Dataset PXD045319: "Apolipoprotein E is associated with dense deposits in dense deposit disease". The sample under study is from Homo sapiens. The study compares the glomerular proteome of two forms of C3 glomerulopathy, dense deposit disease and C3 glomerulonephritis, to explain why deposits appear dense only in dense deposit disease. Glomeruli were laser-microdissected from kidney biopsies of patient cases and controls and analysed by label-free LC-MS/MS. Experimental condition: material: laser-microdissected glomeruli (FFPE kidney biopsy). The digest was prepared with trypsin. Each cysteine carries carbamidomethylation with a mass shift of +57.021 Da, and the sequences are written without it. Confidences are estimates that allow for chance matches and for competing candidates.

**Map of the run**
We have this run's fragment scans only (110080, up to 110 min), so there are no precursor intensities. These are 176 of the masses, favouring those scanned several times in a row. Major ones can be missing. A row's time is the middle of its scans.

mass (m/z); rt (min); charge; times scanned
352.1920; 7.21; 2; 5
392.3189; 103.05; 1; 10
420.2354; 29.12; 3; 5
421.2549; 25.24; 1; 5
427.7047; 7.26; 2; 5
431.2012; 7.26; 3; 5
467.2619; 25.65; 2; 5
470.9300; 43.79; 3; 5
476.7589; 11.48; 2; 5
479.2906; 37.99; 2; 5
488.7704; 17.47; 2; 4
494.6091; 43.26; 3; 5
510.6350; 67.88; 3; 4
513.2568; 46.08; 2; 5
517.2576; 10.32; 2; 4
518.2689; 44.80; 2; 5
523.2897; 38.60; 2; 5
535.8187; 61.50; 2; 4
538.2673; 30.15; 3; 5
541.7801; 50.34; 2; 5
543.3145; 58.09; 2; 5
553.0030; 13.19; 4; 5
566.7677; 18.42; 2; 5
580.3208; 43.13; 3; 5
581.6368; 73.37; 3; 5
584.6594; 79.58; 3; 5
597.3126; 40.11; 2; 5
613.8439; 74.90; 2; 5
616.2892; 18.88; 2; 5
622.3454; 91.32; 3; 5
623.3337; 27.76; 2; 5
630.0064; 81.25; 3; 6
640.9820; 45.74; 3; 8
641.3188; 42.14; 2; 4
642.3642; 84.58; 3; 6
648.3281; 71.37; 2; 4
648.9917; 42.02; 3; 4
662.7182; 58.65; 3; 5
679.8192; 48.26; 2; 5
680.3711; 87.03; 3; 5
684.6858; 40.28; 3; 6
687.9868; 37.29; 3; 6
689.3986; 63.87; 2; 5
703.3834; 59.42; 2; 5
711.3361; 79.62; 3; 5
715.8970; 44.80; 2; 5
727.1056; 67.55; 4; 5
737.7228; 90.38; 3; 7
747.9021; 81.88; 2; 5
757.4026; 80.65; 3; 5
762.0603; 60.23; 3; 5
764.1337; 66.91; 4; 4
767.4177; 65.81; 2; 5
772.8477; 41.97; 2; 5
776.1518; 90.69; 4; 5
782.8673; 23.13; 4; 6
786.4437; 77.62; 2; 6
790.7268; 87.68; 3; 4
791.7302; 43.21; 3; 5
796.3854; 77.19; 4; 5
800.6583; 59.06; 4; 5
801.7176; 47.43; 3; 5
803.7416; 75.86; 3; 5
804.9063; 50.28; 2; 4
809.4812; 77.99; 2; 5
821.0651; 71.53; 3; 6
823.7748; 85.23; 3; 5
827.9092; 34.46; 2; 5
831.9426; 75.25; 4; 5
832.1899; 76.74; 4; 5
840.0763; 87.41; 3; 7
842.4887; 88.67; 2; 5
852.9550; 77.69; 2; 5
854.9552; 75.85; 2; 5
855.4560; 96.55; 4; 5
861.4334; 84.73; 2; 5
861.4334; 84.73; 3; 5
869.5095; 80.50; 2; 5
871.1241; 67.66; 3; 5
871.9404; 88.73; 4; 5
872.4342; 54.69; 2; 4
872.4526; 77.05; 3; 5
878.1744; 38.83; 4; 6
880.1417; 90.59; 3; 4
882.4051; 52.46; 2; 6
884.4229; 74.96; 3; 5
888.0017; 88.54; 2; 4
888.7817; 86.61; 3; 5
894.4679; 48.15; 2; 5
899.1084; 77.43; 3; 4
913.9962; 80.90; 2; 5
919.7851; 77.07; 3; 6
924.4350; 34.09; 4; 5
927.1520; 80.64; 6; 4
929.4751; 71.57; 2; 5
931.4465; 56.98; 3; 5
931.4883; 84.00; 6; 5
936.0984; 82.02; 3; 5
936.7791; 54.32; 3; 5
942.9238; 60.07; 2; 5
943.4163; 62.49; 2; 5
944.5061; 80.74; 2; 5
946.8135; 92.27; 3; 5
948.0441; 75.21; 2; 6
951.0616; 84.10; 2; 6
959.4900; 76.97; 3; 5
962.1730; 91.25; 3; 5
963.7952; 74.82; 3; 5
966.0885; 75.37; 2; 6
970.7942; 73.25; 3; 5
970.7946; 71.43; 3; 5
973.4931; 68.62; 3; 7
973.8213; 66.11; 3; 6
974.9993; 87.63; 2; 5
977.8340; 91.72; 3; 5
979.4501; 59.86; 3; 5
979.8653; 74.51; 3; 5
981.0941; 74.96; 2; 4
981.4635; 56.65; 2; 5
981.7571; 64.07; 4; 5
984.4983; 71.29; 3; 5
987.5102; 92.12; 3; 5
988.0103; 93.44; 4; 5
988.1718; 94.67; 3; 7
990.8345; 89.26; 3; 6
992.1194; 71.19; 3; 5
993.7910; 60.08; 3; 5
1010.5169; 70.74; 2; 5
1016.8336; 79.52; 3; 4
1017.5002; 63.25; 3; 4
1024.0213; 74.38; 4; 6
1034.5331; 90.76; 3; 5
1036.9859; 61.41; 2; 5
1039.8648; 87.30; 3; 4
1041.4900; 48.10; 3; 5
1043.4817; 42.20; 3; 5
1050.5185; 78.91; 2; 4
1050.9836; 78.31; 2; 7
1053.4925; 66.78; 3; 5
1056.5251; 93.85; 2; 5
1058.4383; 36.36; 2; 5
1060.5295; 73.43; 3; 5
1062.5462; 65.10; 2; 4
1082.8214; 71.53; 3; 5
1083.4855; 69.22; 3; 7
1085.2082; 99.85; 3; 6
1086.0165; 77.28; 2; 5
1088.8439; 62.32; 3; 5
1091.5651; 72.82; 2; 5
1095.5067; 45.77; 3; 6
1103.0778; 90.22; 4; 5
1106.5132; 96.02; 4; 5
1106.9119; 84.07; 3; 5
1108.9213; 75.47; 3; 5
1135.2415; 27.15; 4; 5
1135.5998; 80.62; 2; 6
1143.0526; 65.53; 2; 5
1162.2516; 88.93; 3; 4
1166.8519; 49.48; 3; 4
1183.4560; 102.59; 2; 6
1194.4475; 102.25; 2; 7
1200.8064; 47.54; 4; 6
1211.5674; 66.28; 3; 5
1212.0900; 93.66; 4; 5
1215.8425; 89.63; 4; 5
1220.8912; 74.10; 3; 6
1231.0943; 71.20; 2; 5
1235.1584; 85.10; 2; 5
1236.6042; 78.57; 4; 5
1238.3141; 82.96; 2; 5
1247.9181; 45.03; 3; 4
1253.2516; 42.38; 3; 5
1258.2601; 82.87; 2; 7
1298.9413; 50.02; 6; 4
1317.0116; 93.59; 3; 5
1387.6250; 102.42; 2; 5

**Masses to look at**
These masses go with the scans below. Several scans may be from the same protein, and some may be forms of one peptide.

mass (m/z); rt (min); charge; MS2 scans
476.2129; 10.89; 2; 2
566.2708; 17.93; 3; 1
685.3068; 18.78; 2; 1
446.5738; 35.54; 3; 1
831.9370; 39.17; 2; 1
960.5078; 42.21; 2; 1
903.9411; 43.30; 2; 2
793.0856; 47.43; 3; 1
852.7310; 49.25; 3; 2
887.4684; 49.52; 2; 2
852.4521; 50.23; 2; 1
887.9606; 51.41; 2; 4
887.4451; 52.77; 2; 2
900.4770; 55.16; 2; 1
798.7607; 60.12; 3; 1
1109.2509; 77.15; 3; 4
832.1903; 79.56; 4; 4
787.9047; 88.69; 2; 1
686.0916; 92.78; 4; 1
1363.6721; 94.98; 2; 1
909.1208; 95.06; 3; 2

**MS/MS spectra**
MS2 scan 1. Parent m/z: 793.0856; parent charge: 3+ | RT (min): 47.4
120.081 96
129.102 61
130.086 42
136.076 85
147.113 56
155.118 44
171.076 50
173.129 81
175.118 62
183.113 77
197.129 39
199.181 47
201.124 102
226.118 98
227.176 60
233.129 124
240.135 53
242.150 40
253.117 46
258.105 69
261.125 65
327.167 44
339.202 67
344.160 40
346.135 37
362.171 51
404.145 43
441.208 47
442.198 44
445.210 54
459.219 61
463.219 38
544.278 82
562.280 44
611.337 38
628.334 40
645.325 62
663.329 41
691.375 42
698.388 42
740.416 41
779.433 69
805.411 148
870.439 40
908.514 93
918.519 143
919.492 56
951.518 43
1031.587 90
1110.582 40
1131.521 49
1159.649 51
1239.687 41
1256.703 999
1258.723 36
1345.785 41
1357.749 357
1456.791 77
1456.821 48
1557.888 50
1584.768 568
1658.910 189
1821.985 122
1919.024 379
Interpreted peaks: y1 147.113, y5 691.375, y6 805.411, y7 918.519, y8 1031.587, y9 1159.649, y10 1256.703, y11 1357.749, y12 1456.821, y13 1557.888, y13^2+ 779.433, y14 1658.910, y15 1821.985, y16 1919.024, b2 201.124, b5 459.219, y1-H2O 129.102, y1-NH3 130.086, y3-NH3 445.210, y10-NH3 1239.687, y16-NH3^2+ 951.518, b2-H2O 183.113, b3-H2O 240.135, b4-H2O 327.167, b5-H2O 441.208, b5-NH3 442.198, a2 173.129, int II-CO 199.181, int PQ 226.118, int II 227.176, int PY-CO 233.129, int QI 242.150, int PY 261.125, int PQI 339.202, int PYT-H2O 344.160, int SGSN 346.135, int PYT 362.171, int PYTT 463.219, immonium Y 136.076
Leading candidate: LSGSNPYTTVTPQIINSK(+14.02)WEK - high, 85%; none of these - very low, 15%
Source protein: Alpha-actinin-4 (ACTN4, O43707)

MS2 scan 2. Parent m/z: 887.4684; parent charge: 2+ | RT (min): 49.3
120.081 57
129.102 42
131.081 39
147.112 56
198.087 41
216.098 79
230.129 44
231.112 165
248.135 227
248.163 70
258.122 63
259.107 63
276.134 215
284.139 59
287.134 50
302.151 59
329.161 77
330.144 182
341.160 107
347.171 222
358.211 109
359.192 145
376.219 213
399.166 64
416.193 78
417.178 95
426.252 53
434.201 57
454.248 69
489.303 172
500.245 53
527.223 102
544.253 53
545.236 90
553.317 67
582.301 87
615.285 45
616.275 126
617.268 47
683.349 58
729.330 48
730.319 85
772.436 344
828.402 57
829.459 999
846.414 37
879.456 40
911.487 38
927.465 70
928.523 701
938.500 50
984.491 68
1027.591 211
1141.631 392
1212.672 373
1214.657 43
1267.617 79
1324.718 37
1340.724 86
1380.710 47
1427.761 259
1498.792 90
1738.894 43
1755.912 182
Interpreted peaks: y1 147.112, y2 248.163, y3 376.219, y4 489.303, y6 772.436, y7 829.459, y8 928.523, y9 1027.591, y10 1141.631, y11 1212.672, y12 1340.724, y13 1427.761, y14 1498.792, b2 276.134, b3 347.171, b4 434.201, b8 846.414, y1-H2O 129.102, y3-H2O 358.211, y3-NH3 359.192, b2-H2O 258.122, b2-NH3 259.107, b3-H2O 329.161, b3-NH3 330.144, b4-H2O 416.193, b4-NH3 417.178, b5-H2O 544.253, b5-NH3 545.236, b6-H2O 615.285, b6-NH3 616.275, b7-H2O 729.330, b7-NH3 730.319, b8-H2O 828.402, b9-H2O 927.465, b10-H2O 984.491, b12-H2O 1267.617, b13-H2O 1380.710, int SQ-H2O 198.087, int SQ 216.098, int PW 284.139, int ASQ 287.134, int GPW 341.160, int GPWI 454.248, immonium F 120.081
Leading candidate: QFASQANVVGPWIQTK - very high, 99%
Source protein: Alpha-actinin-4 (ACTN4, O43707)

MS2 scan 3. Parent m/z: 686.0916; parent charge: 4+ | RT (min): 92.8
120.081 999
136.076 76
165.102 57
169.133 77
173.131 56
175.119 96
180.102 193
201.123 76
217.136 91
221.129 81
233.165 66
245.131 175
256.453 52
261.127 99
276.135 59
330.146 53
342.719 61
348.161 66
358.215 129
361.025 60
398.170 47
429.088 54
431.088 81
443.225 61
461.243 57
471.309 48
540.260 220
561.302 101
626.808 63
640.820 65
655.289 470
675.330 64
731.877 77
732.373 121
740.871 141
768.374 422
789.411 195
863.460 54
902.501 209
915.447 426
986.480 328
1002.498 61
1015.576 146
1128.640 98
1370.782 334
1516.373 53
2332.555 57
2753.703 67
Interpreted peaks: y1 175.119, y4 540.260, y5 655.289, y6 768.374, y7 915.447, y8 986.480, b2 261.127, b3 348.161, b4 461.243, b12^2+ 640.820, b14^2+ 740.871, b3-H2O 330.146, b14-H2O^2+ 731.877, b14-NH3^2+ 732.373, int SL-CO 173.131, int SL 201.123, int FQ 276.135, immonium F 120.081
Leading candidate: IM(+15.99)SLVDPNHSGLVTFQAFIDFMSR - very high, 99%
Source protein: Alpha-actinin-4 (ACTN4, O43707)
Likely also present: LMLLLEVISGER (2+), giving b2 245.131, b3 358.215, y5 561.302, y7 789.411, y8 902.501, y9 1015.576

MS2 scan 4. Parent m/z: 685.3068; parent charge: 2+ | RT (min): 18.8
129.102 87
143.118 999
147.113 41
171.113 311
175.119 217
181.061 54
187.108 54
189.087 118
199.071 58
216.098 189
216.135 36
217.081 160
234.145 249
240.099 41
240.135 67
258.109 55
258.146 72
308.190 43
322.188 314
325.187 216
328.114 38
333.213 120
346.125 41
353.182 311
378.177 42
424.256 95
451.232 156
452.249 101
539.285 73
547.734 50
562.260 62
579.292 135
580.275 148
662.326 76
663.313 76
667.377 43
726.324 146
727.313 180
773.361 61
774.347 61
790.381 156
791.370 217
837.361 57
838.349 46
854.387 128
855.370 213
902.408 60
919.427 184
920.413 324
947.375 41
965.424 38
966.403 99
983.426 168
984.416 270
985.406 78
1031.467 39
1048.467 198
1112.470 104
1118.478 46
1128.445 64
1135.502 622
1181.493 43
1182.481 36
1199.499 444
Interpreted peaks: y1 175.119, y2 322.188, y3 451.232, y4 579.292, y5 726.324, y6 854.387, y7 983.426, y8 1112.470, y9 1199.499, b2 171.113, b3 258.146, y4-NH3 562.260, y5-CH4SO 662.326, y6-CH4SO 790.381, y6-NH3 837.361, y7-CH4SO 919.427, y7-H2O 965.424, y7-NH3 966.403, y8-CH4SO 1048.467, y8-H2O^2+ 547.734, y9-CH4SO 1135.502, y9-H2O 1181.493, y9-NH3 1182.481, b3-H2O 240.135, a2 143.118, int SQ(+0.98)-CO 189.087, int SQ(+0.98)-H2O 199.071, int SQ(+0.98) 217.081, int EQ-H2O 240.099, int EQ 258.109, int SQ(+0.98)E-H2O 328.114, int SQ(+0.98)E 346.125
Leading candidate: GISQ(+0.98)EQM(+15.99)QEFR - moderate, 70%; GISQEQ(+0.98)M(+15.99)QEFR - very low, 15%; GISQEQM(+15.99)Q(+0.98)EFR - very low, 10%
Source protein: Alpha-actinin-4 (ACTN4, O43707)

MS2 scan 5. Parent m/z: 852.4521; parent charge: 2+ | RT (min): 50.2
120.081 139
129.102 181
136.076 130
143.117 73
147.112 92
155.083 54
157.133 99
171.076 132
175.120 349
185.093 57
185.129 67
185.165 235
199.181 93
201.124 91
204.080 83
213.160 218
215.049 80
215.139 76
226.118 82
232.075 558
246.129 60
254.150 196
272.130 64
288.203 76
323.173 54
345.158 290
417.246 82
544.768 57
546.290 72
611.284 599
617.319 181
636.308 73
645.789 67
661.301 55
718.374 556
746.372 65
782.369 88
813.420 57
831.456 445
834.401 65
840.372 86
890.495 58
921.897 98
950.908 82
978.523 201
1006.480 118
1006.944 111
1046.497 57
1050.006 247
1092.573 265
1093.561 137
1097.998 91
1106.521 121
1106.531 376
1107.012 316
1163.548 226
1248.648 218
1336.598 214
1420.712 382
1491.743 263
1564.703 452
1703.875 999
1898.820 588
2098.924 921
Interpreted peaks: y1 175.120, y2 288.203, y3 417.246, y4 546.290, y5 617.319, y6 718.374, y7 831.456, y8 978.523, y9 1092.573, y10 1248.648, y12 1420.712, y13 1491.743, y13^2+ 746.372, b2 213.160, a2 185.165, immonium F 120.081
Leading candidate: VLAGDK(+27.99)NFITAEELR - high, 90%
Source protein: Alpha-actinin-4 (ACTN4, O43707)

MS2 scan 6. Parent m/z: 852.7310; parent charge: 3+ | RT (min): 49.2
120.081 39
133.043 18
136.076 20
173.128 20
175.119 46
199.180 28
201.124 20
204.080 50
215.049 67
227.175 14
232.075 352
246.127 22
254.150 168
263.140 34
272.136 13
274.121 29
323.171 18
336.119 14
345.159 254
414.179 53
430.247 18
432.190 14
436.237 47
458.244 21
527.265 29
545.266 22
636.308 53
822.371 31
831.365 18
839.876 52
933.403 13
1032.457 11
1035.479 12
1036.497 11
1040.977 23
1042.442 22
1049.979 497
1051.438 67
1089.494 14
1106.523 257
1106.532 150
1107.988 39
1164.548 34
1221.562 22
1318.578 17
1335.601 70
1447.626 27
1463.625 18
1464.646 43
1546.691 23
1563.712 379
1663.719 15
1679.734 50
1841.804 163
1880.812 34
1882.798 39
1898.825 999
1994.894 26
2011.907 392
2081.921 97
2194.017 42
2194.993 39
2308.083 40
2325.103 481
Interpreted peaks: y1 175.119, y5 636.308, y7 822.371, y9 1106.532, y12 1464.646, y13 1563.712, y14^2+ 839.876, y15 1841.804, y16 1898.825, y17 2011.907, y18^2+ 1049.979, y19^2+ 1106.523, y20 2325.103, b2 232.075, b3 345.159, b4 458.244, y2-NH3 272.136, y8-NH3 933.403, y9-NH3 1089.494, y12-NH3 1447.626, y13-NH3 1546.691, y14-NH3^2+ 831.365, y16-H2O 1880.812, y17-NH3 1994.894, y18-NH3 2081.921, y18-H2O^2+ 1040.977, y19-H2O 2194.017, y19-NH3 2194.993, y20-NH3 2308.083, b5-H2O 527.265, a2 204.080, a4 430.247, int IS-CO 173.128, int LI-CO 199.180, int IS 201.124, int LI 227.175, int CL-CO 246.127, int CL 274.121, int GYD 336.119, immonium F 120.081, immonium C(cam) 133.043, immonium Y 136.076
Leading candidate: ACLISLGYDVENDRQGEAEFNR - very high, 99%
Source protein: Alpha-actinin-4 (ACTN4, O43707)

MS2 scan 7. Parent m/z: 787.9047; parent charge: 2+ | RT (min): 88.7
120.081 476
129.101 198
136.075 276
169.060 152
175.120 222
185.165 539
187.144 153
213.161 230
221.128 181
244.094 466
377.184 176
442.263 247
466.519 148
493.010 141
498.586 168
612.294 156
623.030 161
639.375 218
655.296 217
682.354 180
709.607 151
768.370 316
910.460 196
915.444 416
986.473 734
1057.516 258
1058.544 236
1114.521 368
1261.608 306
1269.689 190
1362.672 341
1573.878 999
Compared with scan 3, the neutral mass is about 1166.54 Da lighter. Recurring here: scan 3's y1, y5, y6, y7 and y8.
Interpreted peaks: y1 175.120, y5 655.296, y6 768.370, y7 915.444, y8 986.473, y9 1114.521, y10 1261.608, y11 1362.672, b2 213.161, a2 185.165, int TFQ 377.184, immonium F 120.081
Leading candidate: LVTFQAFIDFMSR - very high, 99%
Source protein: Alpha-actinin-4 (ACTN4, O43707)

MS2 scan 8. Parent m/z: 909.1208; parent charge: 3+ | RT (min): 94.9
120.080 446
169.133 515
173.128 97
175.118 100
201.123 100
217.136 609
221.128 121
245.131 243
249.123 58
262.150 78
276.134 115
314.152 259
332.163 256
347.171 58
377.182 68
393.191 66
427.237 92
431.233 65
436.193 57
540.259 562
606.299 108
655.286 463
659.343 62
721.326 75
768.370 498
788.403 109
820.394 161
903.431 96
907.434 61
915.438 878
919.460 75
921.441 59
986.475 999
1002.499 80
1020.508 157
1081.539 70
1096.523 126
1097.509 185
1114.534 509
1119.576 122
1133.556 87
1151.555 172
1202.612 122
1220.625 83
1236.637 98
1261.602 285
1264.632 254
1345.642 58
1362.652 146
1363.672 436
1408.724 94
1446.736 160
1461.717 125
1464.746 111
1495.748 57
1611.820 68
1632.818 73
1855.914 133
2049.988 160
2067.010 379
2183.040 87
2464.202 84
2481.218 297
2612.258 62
Compared with scan 3, the neutral mass is about 16.00 Da lighter. The peaks in common include scan 3's y1, y4, y5, y6, y7 and y8. Shifted by that mass: that scan's b2 to 245.131, b3 to 332.163.
Interpreted peaks: y1 175.118, y2 262.150, y3 393.191, y4 540.259, y5 655.286, y6 768.370, y7 915.438, y8 986.475, y9 1114.534, y10 1261.602, y11 1362.652, y12 1461.717, y16 1855.914, y18 2067.010, y22 2481.218, y23 2612.258, b2 245.131, b3 332.163, b6 659.343, b11 1151.555, b12 1264.632, b14 1464.746, b15 1611.820, b22 2464.202, y9-H2O 1096.523, y9-NH3 1097.509, y16-H2O^2+ 919.460, y18-NH3 2049.988, b3-H2O 314.152, b4-H2O 427.237, b14-H2O 1446.736, a2 217.136, a12 1236.637, int SL-CO 173.128, int SL 201.123, int TF-CO 221.128, int TF 249.123, int FQ 276.134, int FQA 347.171, int TFQ 377.182, int MSLV 431.233, int PNHS 436.193, int PNHSGL 606.299, immonium F 120.080
Leading candidate: IMSLVDPNHSGLVTFQAFIDFMSR - very high, 99%
Source protein: Alpha-actinin-4 (ACTN4, O43707)

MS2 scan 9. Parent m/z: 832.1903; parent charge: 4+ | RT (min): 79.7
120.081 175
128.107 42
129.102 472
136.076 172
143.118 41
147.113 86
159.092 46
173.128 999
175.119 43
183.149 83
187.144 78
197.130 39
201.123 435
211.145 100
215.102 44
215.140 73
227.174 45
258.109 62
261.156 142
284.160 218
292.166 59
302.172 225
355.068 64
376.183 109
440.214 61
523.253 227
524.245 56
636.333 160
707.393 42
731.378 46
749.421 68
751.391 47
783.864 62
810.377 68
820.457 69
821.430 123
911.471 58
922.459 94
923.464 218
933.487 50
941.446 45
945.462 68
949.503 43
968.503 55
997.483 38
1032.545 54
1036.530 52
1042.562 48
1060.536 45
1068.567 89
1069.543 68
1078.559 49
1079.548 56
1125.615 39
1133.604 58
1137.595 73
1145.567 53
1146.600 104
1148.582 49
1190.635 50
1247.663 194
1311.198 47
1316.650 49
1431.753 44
Interpreted peaks: y1 147.113, y2 261.156, y3 376.183, y4 523.253, y5 636.333, y6 749.421, y7 820.457, y8 949.503, y10 1190.635, y19^2+ 1148.582, y26^3+ 1042.562, b2 201.123, b10 1145.567, b18^2+ 1068.567, b27^3+ 1060.536, y1-H2O 129.102, y12-H2O^2+ 707.393, a2 173.128, int VD 215.102, int LL 227.174, int EQ 258.109, int YK 292.166, int PNLD 440.214, immonium F 120.081, immonium Y 136.076
Leading candidate: SIVDYKPNLDLLEQQ(+0.98)HQLIQEALIFDNK - very low, 20%; SIVDYKPNLDLLEQ(+0.98)QHQLIQEALIFDNK - very low, 20%; SIVDYKPNLDLLEQQHQ(+0.98)LIQEALIFDNK - very low, 20%; SIVDYKPN(+0.98)LDLLEQQHQLIQEALIFDNK - very low, 15%; none of these - very low, 25%
Source protein: Alpha-actinin-4 (ACTN4, O43707), if the peptide is right

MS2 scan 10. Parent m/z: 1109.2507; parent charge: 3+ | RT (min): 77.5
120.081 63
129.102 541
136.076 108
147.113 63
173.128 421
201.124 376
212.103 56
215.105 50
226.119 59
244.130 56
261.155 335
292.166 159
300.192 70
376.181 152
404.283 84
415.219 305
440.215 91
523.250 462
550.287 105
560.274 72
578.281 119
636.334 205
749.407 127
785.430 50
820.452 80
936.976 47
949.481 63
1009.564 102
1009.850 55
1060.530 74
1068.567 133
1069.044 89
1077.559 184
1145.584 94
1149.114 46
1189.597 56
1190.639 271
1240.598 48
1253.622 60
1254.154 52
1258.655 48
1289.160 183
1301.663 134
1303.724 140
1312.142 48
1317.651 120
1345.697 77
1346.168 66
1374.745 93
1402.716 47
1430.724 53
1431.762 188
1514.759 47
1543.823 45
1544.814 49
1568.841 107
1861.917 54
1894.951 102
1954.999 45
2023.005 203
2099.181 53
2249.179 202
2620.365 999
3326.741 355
Interpreted peaks: y1 147.113, y2 261.155, y3 376.181, y4 523.250, y5 636.334, y6 749.407, y7 820.452, y8 949.481, y9 1077.559, y10 1190.639, y11 1303.724, y12 1431.762, y13 1568.841, y16 1954.999, y22 2620.365, y23^2+ 1374.745, b2 201.124, b3 300.192, b4 415.219, b5 578.281, b10 1145.584, b11 1258.655, b16 1894.951, b17 2023.005, b18^2+ 1068.567, b19 2249.179, b21^2+ 1253.622, b22^2+ 1289.160, b23^2+ 1345.697, y1-H2O 129.102, y2-NH3 244.130, y9-NH3 1060.530, y22-H2O^2+ 1301.663, b5-H2O 560.274, b7-H2O 785.430, a2 173.128, a5 550.287, int PN 212.103, int YK 292.166, int PNLD 440.215, immonium F 120.081, immonium Y 136.076
Leading candidate: SIVDYKPNLDLLEQ(+0.98)QHQLIQEALIFDNK - low, 60%; SIVDYKPNLDLLEQQ(+0.98)HQLIQEALIFDNK - very low, 35%
Source protein: Alpha-actinin-4 (ACTN4, O43707)

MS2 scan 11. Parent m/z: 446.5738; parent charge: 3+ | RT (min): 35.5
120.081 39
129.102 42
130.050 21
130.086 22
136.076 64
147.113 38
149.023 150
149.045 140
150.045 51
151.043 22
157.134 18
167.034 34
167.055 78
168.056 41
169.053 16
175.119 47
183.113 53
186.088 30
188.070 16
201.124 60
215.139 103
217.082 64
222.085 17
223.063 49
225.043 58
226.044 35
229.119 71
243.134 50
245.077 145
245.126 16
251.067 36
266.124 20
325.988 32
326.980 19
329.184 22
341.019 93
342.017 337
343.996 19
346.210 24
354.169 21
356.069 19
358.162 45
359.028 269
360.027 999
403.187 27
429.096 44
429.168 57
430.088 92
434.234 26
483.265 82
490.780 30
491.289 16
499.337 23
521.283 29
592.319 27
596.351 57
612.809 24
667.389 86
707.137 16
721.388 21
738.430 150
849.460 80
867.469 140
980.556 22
Interpreted peaks: y1 147.113, y3 346.210, y4 483.265, y5 596.351, y6 667.389, y8 867.469, y8^2+ 434.234, y9 980.556, y9^2+ 490.780, y11^2+ 612.809, b2 229.119, b3 358.162, y1-H2O 129.102, y1-NH3 130.086, y3-NH3 329.184, y8-H2O 849.460, a2 201.124
Leading candidate: LDELE(+14.02)GALHQAK - very low, 25%; none of these - moderate, 75%
Source protein: Keratin, type II cytoskeletal 71 (KRT71, Q3SY84) (or a close relative), a common contaminant, if the peptide is right

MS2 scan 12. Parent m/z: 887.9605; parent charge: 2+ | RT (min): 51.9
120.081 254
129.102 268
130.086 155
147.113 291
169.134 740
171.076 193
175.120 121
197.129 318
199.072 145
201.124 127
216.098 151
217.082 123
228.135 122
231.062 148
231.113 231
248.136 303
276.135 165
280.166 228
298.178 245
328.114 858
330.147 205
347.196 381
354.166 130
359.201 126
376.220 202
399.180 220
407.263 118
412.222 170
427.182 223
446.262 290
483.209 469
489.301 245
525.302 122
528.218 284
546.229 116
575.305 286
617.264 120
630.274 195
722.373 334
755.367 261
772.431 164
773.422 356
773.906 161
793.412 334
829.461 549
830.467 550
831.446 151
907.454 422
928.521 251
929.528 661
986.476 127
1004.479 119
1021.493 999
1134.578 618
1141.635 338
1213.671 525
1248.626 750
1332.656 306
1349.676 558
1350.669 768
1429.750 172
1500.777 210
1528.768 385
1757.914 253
Compared with scan 2, this peptide measures about 0.98 Da heavier. The peaks in common include that scan's b2, y1, y3, y4, y6, y7, y8 and y10.
Interpreted peaks: y1 147.113, y3 376.220, y4 489.301, y6 772.431, y7 829.461, y8 928.521, y10 1141.635, b2 276.135, y1-H2O 129.102, y1-NH3 130.086, b3-NH3 330.147, b5-NH3 546.229, b6-NH3 617.264, b10-NH3 986.476, a2 248.136, immonium F 120.081, y7 isotope 830.467
Leading candidate: QFASQ(+0.98)ANVVGPWIQTK - moderate, 70%; QFASQAN(+0.98)VVGPWIQTK - very low, 5%; Q(+0.98)FASQANVVGPWIQTK - very low, 5%; none of these - very low, 20%
Source protein: Alpha-actinin-4 (ACTN4, O43707), if the peptide is right

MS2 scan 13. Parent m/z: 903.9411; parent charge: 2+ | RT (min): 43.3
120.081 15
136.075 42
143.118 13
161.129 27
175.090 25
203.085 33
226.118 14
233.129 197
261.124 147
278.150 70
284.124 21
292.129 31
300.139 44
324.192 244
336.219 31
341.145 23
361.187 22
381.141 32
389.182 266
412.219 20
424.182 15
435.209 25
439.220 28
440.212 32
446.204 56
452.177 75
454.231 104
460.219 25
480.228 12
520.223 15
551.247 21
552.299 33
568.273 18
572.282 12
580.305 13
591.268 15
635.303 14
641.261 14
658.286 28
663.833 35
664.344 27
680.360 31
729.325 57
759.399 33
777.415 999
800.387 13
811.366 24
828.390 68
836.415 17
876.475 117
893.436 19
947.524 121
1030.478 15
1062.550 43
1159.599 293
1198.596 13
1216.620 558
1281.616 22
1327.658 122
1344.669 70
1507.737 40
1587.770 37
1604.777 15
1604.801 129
Interpreted peaks: none
Leading candidate: no confident match

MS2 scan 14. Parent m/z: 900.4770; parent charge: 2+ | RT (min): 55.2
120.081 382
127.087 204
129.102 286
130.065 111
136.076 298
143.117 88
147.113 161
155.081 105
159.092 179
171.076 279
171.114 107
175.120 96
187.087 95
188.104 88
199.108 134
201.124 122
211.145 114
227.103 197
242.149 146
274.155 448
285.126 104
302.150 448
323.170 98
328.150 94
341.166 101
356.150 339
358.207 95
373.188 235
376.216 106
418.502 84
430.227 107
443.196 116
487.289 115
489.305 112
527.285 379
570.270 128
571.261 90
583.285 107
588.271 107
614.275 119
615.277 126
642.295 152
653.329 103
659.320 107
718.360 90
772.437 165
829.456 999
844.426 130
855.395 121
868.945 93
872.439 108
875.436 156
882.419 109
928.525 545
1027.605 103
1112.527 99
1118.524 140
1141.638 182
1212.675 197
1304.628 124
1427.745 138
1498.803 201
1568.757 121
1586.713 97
Relative to scan 2, the neutral mass is about 26.02 Da heavier. Shared peaks include that scan's y6, y7, y8, y9, y10, y11, y13 and y14. Shifted by that mass: scan 2's b2 to 302.150, b3 to 373.188, b8 to 872.439.
Interpreted peaks: y1 147.113, y3 376.216, y4 489.305, y6 772.437, y7 829.456, y8 928.525, y9 1027.605, y10 1141.638, y11 1212.675, y13 1427.745, y14 1498.803, b1 155.081, b2 302.150, b3 373.188, b5 588.271, b6 659.320, b8 872.439, y1-H2O 129.102, y3-H2O 358.207, b2-NH3 285.126, b4-NH3 443.196, b5-H2O 570.270, b6-NH3 642.295, b8-NH3 855.395, a1 127.087, a2 274.155, int IQ 242.149, immonium F 120.081, immonium W 159.092
Leading candidate: (+26.02)-QFASQANVVGPWIQTK - high, 85%; none of these - very low, 15%
Source protein: Alpha-actinin-4 (ACTN4, O43707)

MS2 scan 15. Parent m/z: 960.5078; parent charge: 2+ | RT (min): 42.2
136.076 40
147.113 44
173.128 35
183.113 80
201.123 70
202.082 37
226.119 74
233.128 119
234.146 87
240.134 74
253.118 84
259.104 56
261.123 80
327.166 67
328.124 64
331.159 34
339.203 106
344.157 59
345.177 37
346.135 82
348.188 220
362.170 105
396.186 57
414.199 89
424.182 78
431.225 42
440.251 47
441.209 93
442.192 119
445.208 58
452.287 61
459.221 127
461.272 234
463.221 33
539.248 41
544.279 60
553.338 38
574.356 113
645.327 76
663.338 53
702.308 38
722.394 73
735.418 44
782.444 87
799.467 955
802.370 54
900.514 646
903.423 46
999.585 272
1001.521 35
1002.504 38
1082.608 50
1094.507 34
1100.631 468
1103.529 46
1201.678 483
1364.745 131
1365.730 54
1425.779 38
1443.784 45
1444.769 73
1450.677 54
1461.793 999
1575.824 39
Relative to scan 1, the neutral mass is about 457.23 Da lighter. Shared peaks include scan 1's b2, b5 and y1. Shifted by that mass: scan 1's y5 to 234.146 (y2 here), y8 to 574.356 (y5 here), y10 to 799.467 (y7 here), y11 to 900.514 (y8 here), y12 to 999.585 (y9 here).
Interpreted peaks: y1 147.113, y2 234.146, y3 348.188, y4 461.272, y5 574.356, y7 799.467, y8 900.514, y9 999.585, y10 1100.631, y11 1201.678, y12 1364.745, y13 1461.793, b2 201.123, b4 345.177, b5 459.221, y3-NH3 331.159, y7-NH3 782.444, y13-H2O 1443.784, y13-NH3 1444.769, y13-H2O^2+ 722.394, b2-H2O 183.113, b3-H2O 240.134, b4-H2O 327.166, b5-H2O 441.209, b5-NH3 442.192, b6-NH3 539.248, b7-NH3 702.308, b8-H2O 802.370, b9-H2O 903.423, b11-H2O 1103.529, a2 173.128, a5 431.225, int SN 202.082, int PQ 226.119, int PY-CO 233.128, int GSN 259.104, int PY 261.123, int PQI 339.203, int SGSN 346.135, int PYT 362.170, int TPQI 440.251, int PQII 452.287, int PYTT 463.221, int PYTTVT 663.338, immonium Y 136.076
Leading candidate: LSGSNPYTTVTPQIINSK - very high, 99%
Source protein: Alpha-actinin-4 (ACTN4, O43707)

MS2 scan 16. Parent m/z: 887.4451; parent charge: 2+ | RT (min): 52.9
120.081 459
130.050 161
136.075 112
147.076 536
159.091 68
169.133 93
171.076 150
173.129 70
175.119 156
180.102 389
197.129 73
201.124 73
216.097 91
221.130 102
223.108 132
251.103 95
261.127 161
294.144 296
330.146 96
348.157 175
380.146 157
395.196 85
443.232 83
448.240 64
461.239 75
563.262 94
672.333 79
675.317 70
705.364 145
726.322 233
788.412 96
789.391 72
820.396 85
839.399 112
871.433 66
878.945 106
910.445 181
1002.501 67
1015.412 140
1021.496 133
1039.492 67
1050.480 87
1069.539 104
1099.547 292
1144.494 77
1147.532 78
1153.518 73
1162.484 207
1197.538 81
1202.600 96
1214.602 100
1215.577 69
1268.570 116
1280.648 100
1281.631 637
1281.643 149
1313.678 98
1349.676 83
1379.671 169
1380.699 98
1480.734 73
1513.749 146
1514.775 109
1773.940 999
Relative to scan 3, this peptide measures about 967.46 Da lighter. Shared peaks include scan 3's b2, b3 and b4.
Interpreted peaks: y1 147.076, y2 294.144, y3 395.196, y9 1002.501, y10 1099.547, y11 1214.602, y14 1513.749, b2 261.127, b3 348.157, b4 461.239, b12 1280.648, b14 1480.734, y1-NH3 130.050, y8-NH3 871.433, y11-NH3 1197.538, y13-NH3^2+ 705.364, b2-CH4SO 197.129, b3-H2O 330.146, b4-H2O 443.232, parent-NH3^2+ 878.945, immonium F 120.081, b12 isotope 1281.643
Leading candidate: IM(+15.99)SLVDPNHSGLVTFQ - very high, 99%
Source protein: Alpha-actinin-4 (ACTN4, O43707)

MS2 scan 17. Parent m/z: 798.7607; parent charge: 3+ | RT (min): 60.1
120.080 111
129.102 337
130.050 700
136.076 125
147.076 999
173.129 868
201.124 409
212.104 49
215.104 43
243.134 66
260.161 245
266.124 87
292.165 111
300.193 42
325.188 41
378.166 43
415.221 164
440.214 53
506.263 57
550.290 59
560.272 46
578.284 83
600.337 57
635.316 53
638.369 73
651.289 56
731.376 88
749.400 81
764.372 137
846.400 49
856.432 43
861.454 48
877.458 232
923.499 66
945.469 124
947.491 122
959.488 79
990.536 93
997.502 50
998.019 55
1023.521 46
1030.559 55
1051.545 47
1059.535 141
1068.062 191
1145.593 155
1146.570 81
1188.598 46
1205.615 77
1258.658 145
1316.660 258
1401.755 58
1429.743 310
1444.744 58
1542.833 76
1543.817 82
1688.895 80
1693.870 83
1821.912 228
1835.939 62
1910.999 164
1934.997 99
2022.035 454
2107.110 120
Interpreted peaks: y1 147.076, y2 260.161, y5 638.369, y8 1023.521, y14 1688.895, y16^2+ 990.536, b2 201.124, b3 300.193, b4 415.221, b5 578.284, b9 1030.559, b10 1145.593, b11 1258.658, b16^2+ 947.491, b17 2022.035, b18^2+ 1068.062, y1-NH3 130.050, y2-NH3 243.134, y6-NH3 749.400, y7-NH3 877.458, b5-H2O 560.272, b18-NH3^2+ 1059.535, a2 173.129, a5 550.290, int PN 212.104, int VD 215.104, int QH 266.124, int YK 292.165, int PNL 325.188, int VDY 378.166, int PNLD 440.214, int VDYK 506.263, immonium Y 136.076
Leading candidate: SIVDYKPNLDLLEQQHQLIQ - very high, 99%
Source protein: Alpha-actinin-4 (ACTN4, O43707)

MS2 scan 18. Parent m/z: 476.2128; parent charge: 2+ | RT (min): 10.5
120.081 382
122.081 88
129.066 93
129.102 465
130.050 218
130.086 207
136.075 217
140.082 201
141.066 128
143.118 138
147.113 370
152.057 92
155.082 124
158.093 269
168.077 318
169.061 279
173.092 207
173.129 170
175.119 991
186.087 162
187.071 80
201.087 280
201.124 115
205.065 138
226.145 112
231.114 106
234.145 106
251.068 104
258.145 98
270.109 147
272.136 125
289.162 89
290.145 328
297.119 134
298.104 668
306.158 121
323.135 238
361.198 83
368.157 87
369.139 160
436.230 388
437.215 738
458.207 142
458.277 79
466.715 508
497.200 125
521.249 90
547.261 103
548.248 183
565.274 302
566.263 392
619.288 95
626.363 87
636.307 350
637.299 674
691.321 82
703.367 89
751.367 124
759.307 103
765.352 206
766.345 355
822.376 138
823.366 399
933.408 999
Interpreted peaks: y1 175.119, y2 290.145, y3 437.215, y4 566.263, y5 637.299, y6 766.345, y7 823.366, b2 186.087, y2-H2O 272.136, y4-H2O 548.248, y5-H2O 619.288, b2-H2O 168.077, b2-NH3 169.061, b3-H2O 297.119, b3-NH3 298.104, b4-H2O 368.157, b4-NH3 369.139, b5-H2O 497.200, b7-H2O 759.307, a2 158.093, int EA-CO 173.092, int GE 187.071, int EA 201.087, immonium F 120.081
Leading candidate: QGEAEFN(+0.98)R - high, 90%
Source protein: Alpha-actinin-4 (ACTN4, O43707)

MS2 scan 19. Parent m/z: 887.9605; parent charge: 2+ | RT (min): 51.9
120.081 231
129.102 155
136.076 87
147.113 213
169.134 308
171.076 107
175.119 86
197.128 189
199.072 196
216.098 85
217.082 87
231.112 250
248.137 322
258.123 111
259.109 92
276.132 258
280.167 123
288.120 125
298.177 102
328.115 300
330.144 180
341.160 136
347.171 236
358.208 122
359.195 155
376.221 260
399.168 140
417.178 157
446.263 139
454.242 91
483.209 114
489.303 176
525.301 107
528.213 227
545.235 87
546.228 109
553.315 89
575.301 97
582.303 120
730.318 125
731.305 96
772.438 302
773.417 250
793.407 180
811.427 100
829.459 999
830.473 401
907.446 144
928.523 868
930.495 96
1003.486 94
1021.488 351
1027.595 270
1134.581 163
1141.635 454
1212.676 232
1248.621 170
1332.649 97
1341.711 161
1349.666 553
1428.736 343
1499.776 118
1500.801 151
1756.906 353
Compared with scan 2, this peptide measures about 0.98 Da heavier. Recurring here: that scan's y3, y4, y6, y7, y8, y9, y10 and y11. Moved by the same mass: that scan's y12 to 1341.711, y13 to 1428.736, y14 to 1499.776.
Interpreted peaks: y1 147.113, y3 376.221, y4 489.303, y6 772.438, y7 829.459, y8 928.523, y9 1027.595, y10 1141.635, y11 1212.676, y12 1341.711, y13 1428.736, y14 1499.776, b2 276.132, b3 347.171, b10 1003.486, y1-H2O 129.102, y3-H2O 358.208, y3-NH3 359.195, b2-H2O 258.123, b2-NH3 259.109, b3-NH3 330.144, b4-NH3 417.178, b5-H2O 545.235, b5-NH3 546.228, b7-H2O 730.318, b7-NH3 731.305, a2 248.137, int SQ(+0.98)-H2O 199.072, int SQ(+0.98) 217.082, int ASQ(+0.98) 288.120, int GPW 341.160, int GPWI 454.242, immonium F 120.081
Leading candidate: QFASQ(+0.98)ANVVGPWIQTK - very high, 99%
Source protein: Alpha-actinin-4 (ACTN4, O43707)

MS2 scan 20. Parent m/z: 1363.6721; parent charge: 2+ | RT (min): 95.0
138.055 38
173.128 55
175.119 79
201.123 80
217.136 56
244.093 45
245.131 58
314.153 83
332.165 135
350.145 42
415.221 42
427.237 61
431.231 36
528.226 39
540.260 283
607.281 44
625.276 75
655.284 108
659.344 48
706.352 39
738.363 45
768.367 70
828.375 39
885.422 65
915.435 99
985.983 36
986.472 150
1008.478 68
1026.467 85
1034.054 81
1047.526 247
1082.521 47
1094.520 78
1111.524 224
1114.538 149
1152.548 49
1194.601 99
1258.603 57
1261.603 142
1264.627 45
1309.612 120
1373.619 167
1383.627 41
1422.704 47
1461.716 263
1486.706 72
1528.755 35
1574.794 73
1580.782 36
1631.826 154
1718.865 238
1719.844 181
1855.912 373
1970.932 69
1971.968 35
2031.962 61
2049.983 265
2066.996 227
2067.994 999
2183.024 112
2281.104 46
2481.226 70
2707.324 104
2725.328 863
Compared with scan 8, the neutral mass is about 0.99 Da heavier. Shared peaks include scan 8's y5, y6, y7, y8, y9, y10, y12 and y16. Moved by the same mass: scan 8's b11 to 1152.548, y18 to 2067.994.
Interpreted peaks: y1 175.119, y4 540.260, y5 655.284, y6 768.367, y7 915.435, y8 986.472, y9 1114.538, y10 1261.603, y12 1461.716, y13 1574.794, y14 1631.826, y15 1718.865, y16 1855.912, y17 1970.932, y17^2+ 985.983, y18 2067.994, y19 2183.024, b2 245.131, b3 332.165, b6 659.344, b9 1008.478, b11 1152.548, y18-H2O 2049.983, b3-H2O 314.153, b4-H2O 427.237, a2 217.136, int SL-CO 173.128, int SL 201.123, int PN(+0.98)H 350.145, int SLVD 415.221, int MSLV 431.231, int PN(+0.98)HSGL 607.281
Leading candidate: IMSLVDPN(+0.98)HSGLVTFQAFIDFMSR - very high, 99%
Source protein: Alpha-actinin-4 (ACTN4, O43707)

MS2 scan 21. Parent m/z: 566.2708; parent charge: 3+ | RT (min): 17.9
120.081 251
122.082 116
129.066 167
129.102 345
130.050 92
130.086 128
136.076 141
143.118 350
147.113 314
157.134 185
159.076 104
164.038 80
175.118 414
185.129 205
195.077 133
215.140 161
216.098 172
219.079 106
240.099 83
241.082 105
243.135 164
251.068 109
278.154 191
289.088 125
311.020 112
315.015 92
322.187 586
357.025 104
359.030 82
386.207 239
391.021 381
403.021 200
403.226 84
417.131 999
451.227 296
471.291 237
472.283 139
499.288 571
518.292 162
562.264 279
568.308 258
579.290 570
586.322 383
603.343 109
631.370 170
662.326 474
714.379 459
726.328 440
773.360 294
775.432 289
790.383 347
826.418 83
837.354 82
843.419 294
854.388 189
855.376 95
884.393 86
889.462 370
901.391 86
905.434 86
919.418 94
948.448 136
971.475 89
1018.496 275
Interpreted peaks: none
Leading candidate: unassigned

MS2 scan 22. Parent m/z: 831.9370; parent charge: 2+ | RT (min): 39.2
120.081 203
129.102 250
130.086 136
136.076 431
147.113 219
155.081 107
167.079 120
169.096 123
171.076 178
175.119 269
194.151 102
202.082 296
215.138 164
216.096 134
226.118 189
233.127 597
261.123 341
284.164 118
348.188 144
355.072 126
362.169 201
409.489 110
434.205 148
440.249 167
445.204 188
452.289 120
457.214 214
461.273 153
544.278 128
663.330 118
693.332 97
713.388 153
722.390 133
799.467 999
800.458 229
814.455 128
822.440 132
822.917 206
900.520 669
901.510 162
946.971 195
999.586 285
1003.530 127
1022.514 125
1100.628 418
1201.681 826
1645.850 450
Compared with scan 15, the neutral mass is about 257.14 Da lighter. Recurring here: that scan's y1, y3, y4, y7, y8, y9, y10 and y11. Shifted by that mass: scan 15's b5 to 202.082 (b2 here).
Interpreted peaks: y1 147.113, y3 348.188, y4 461.273, y7 799.467, y8 900.520, y9 999.586, y10 1100.628, y11 1201.681, b2 202.082, y1-H2O 129.102, y1-NH3 130.086, y13-H2O^2+ 722.390, int PQ 226.118, int PY-CO 233.127, int PY 261.123, int PYT 362.169, int TPQI 440.249, int PQII 452.289, immonium Y 136.076
Leading candidate: SNPYTTVTPQIINSK - very high, 99%
Source protein: Alpha-actinin-4 (ACTN4, O43707)

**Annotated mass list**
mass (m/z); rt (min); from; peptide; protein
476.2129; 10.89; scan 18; QGEAEFN(+0.98)R; ACTN4
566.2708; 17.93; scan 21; no label; -
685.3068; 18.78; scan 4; GISQ(+0.98)EQM(+15.99)QEFR (site uncertain); ACTN4
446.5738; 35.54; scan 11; LDELE(+14.02)GALHQAK (only a guess); KRT71 (or a close relative), a contaminant, if the peptide is right
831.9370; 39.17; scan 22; SNPYTTVTPQIINSK; ACTN4
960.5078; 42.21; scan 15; LSGSNPYTTVTPQIINSK; ACTN4
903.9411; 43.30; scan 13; no label; -
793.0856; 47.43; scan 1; LSGSNPYTTVTPQIINSK(+14.02)WEK; ACTN4
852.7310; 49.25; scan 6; ACLISLGYDVENDRQGEAEFNR; ACTN4
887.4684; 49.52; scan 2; QFASQANVVGPWIQTK; ACTN4
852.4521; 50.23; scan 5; VLAGDK(+27.99)NFITAEELR; ACTN4
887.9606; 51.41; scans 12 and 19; QFASQ(+0.98)ANVVGPWIQTK; ACTN4
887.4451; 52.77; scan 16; IM(+15.99)SLVDPNHSGLVTFQ; ACTN4
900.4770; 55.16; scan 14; (+26.02)-QFASQANVVGPWIQTK; ACTN4
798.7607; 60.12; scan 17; SIVDYKPNLDLLEQQHQLIQ; ACTN4
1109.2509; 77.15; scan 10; SIVDYKPNLDLLEQ(+0.98)QHQLIQEALIFDNK (site uncertain); ACTN4
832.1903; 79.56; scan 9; SIVDYKPNLDLLEQQ(+0.98)HQLIQEALIFDNK (only a guess); ACTN4, if the peptide is right
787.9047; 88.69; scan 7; LVTFQAFIDFMSR; ACTN4
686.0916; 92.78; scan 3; IM(+15.99)SLVDPNHSGLVTFQAFIDFMSR; ACTN4
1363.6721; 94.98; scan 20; IMSLVDPN(+0.98)HSGLVTFQAFIDFMSR; ACTN4
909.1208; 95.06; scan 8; IMSLVDPNHSGLVTFQAFIDFMSR; ACTN4

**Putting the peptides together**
- Scans 1, 2, 3, 4, 5, 6, 7, 8, 10, 14, 15, 16, 17, 18, 19, 20 and 22: 13 peptides of Alpha-actinin-4 (ACTN4, O43707). These scans cover residues 605-625, 653-668, 696-723, 761-771, 792-837 and 854-868 of its 911 residues. Scans 9 and 12 may belong here too.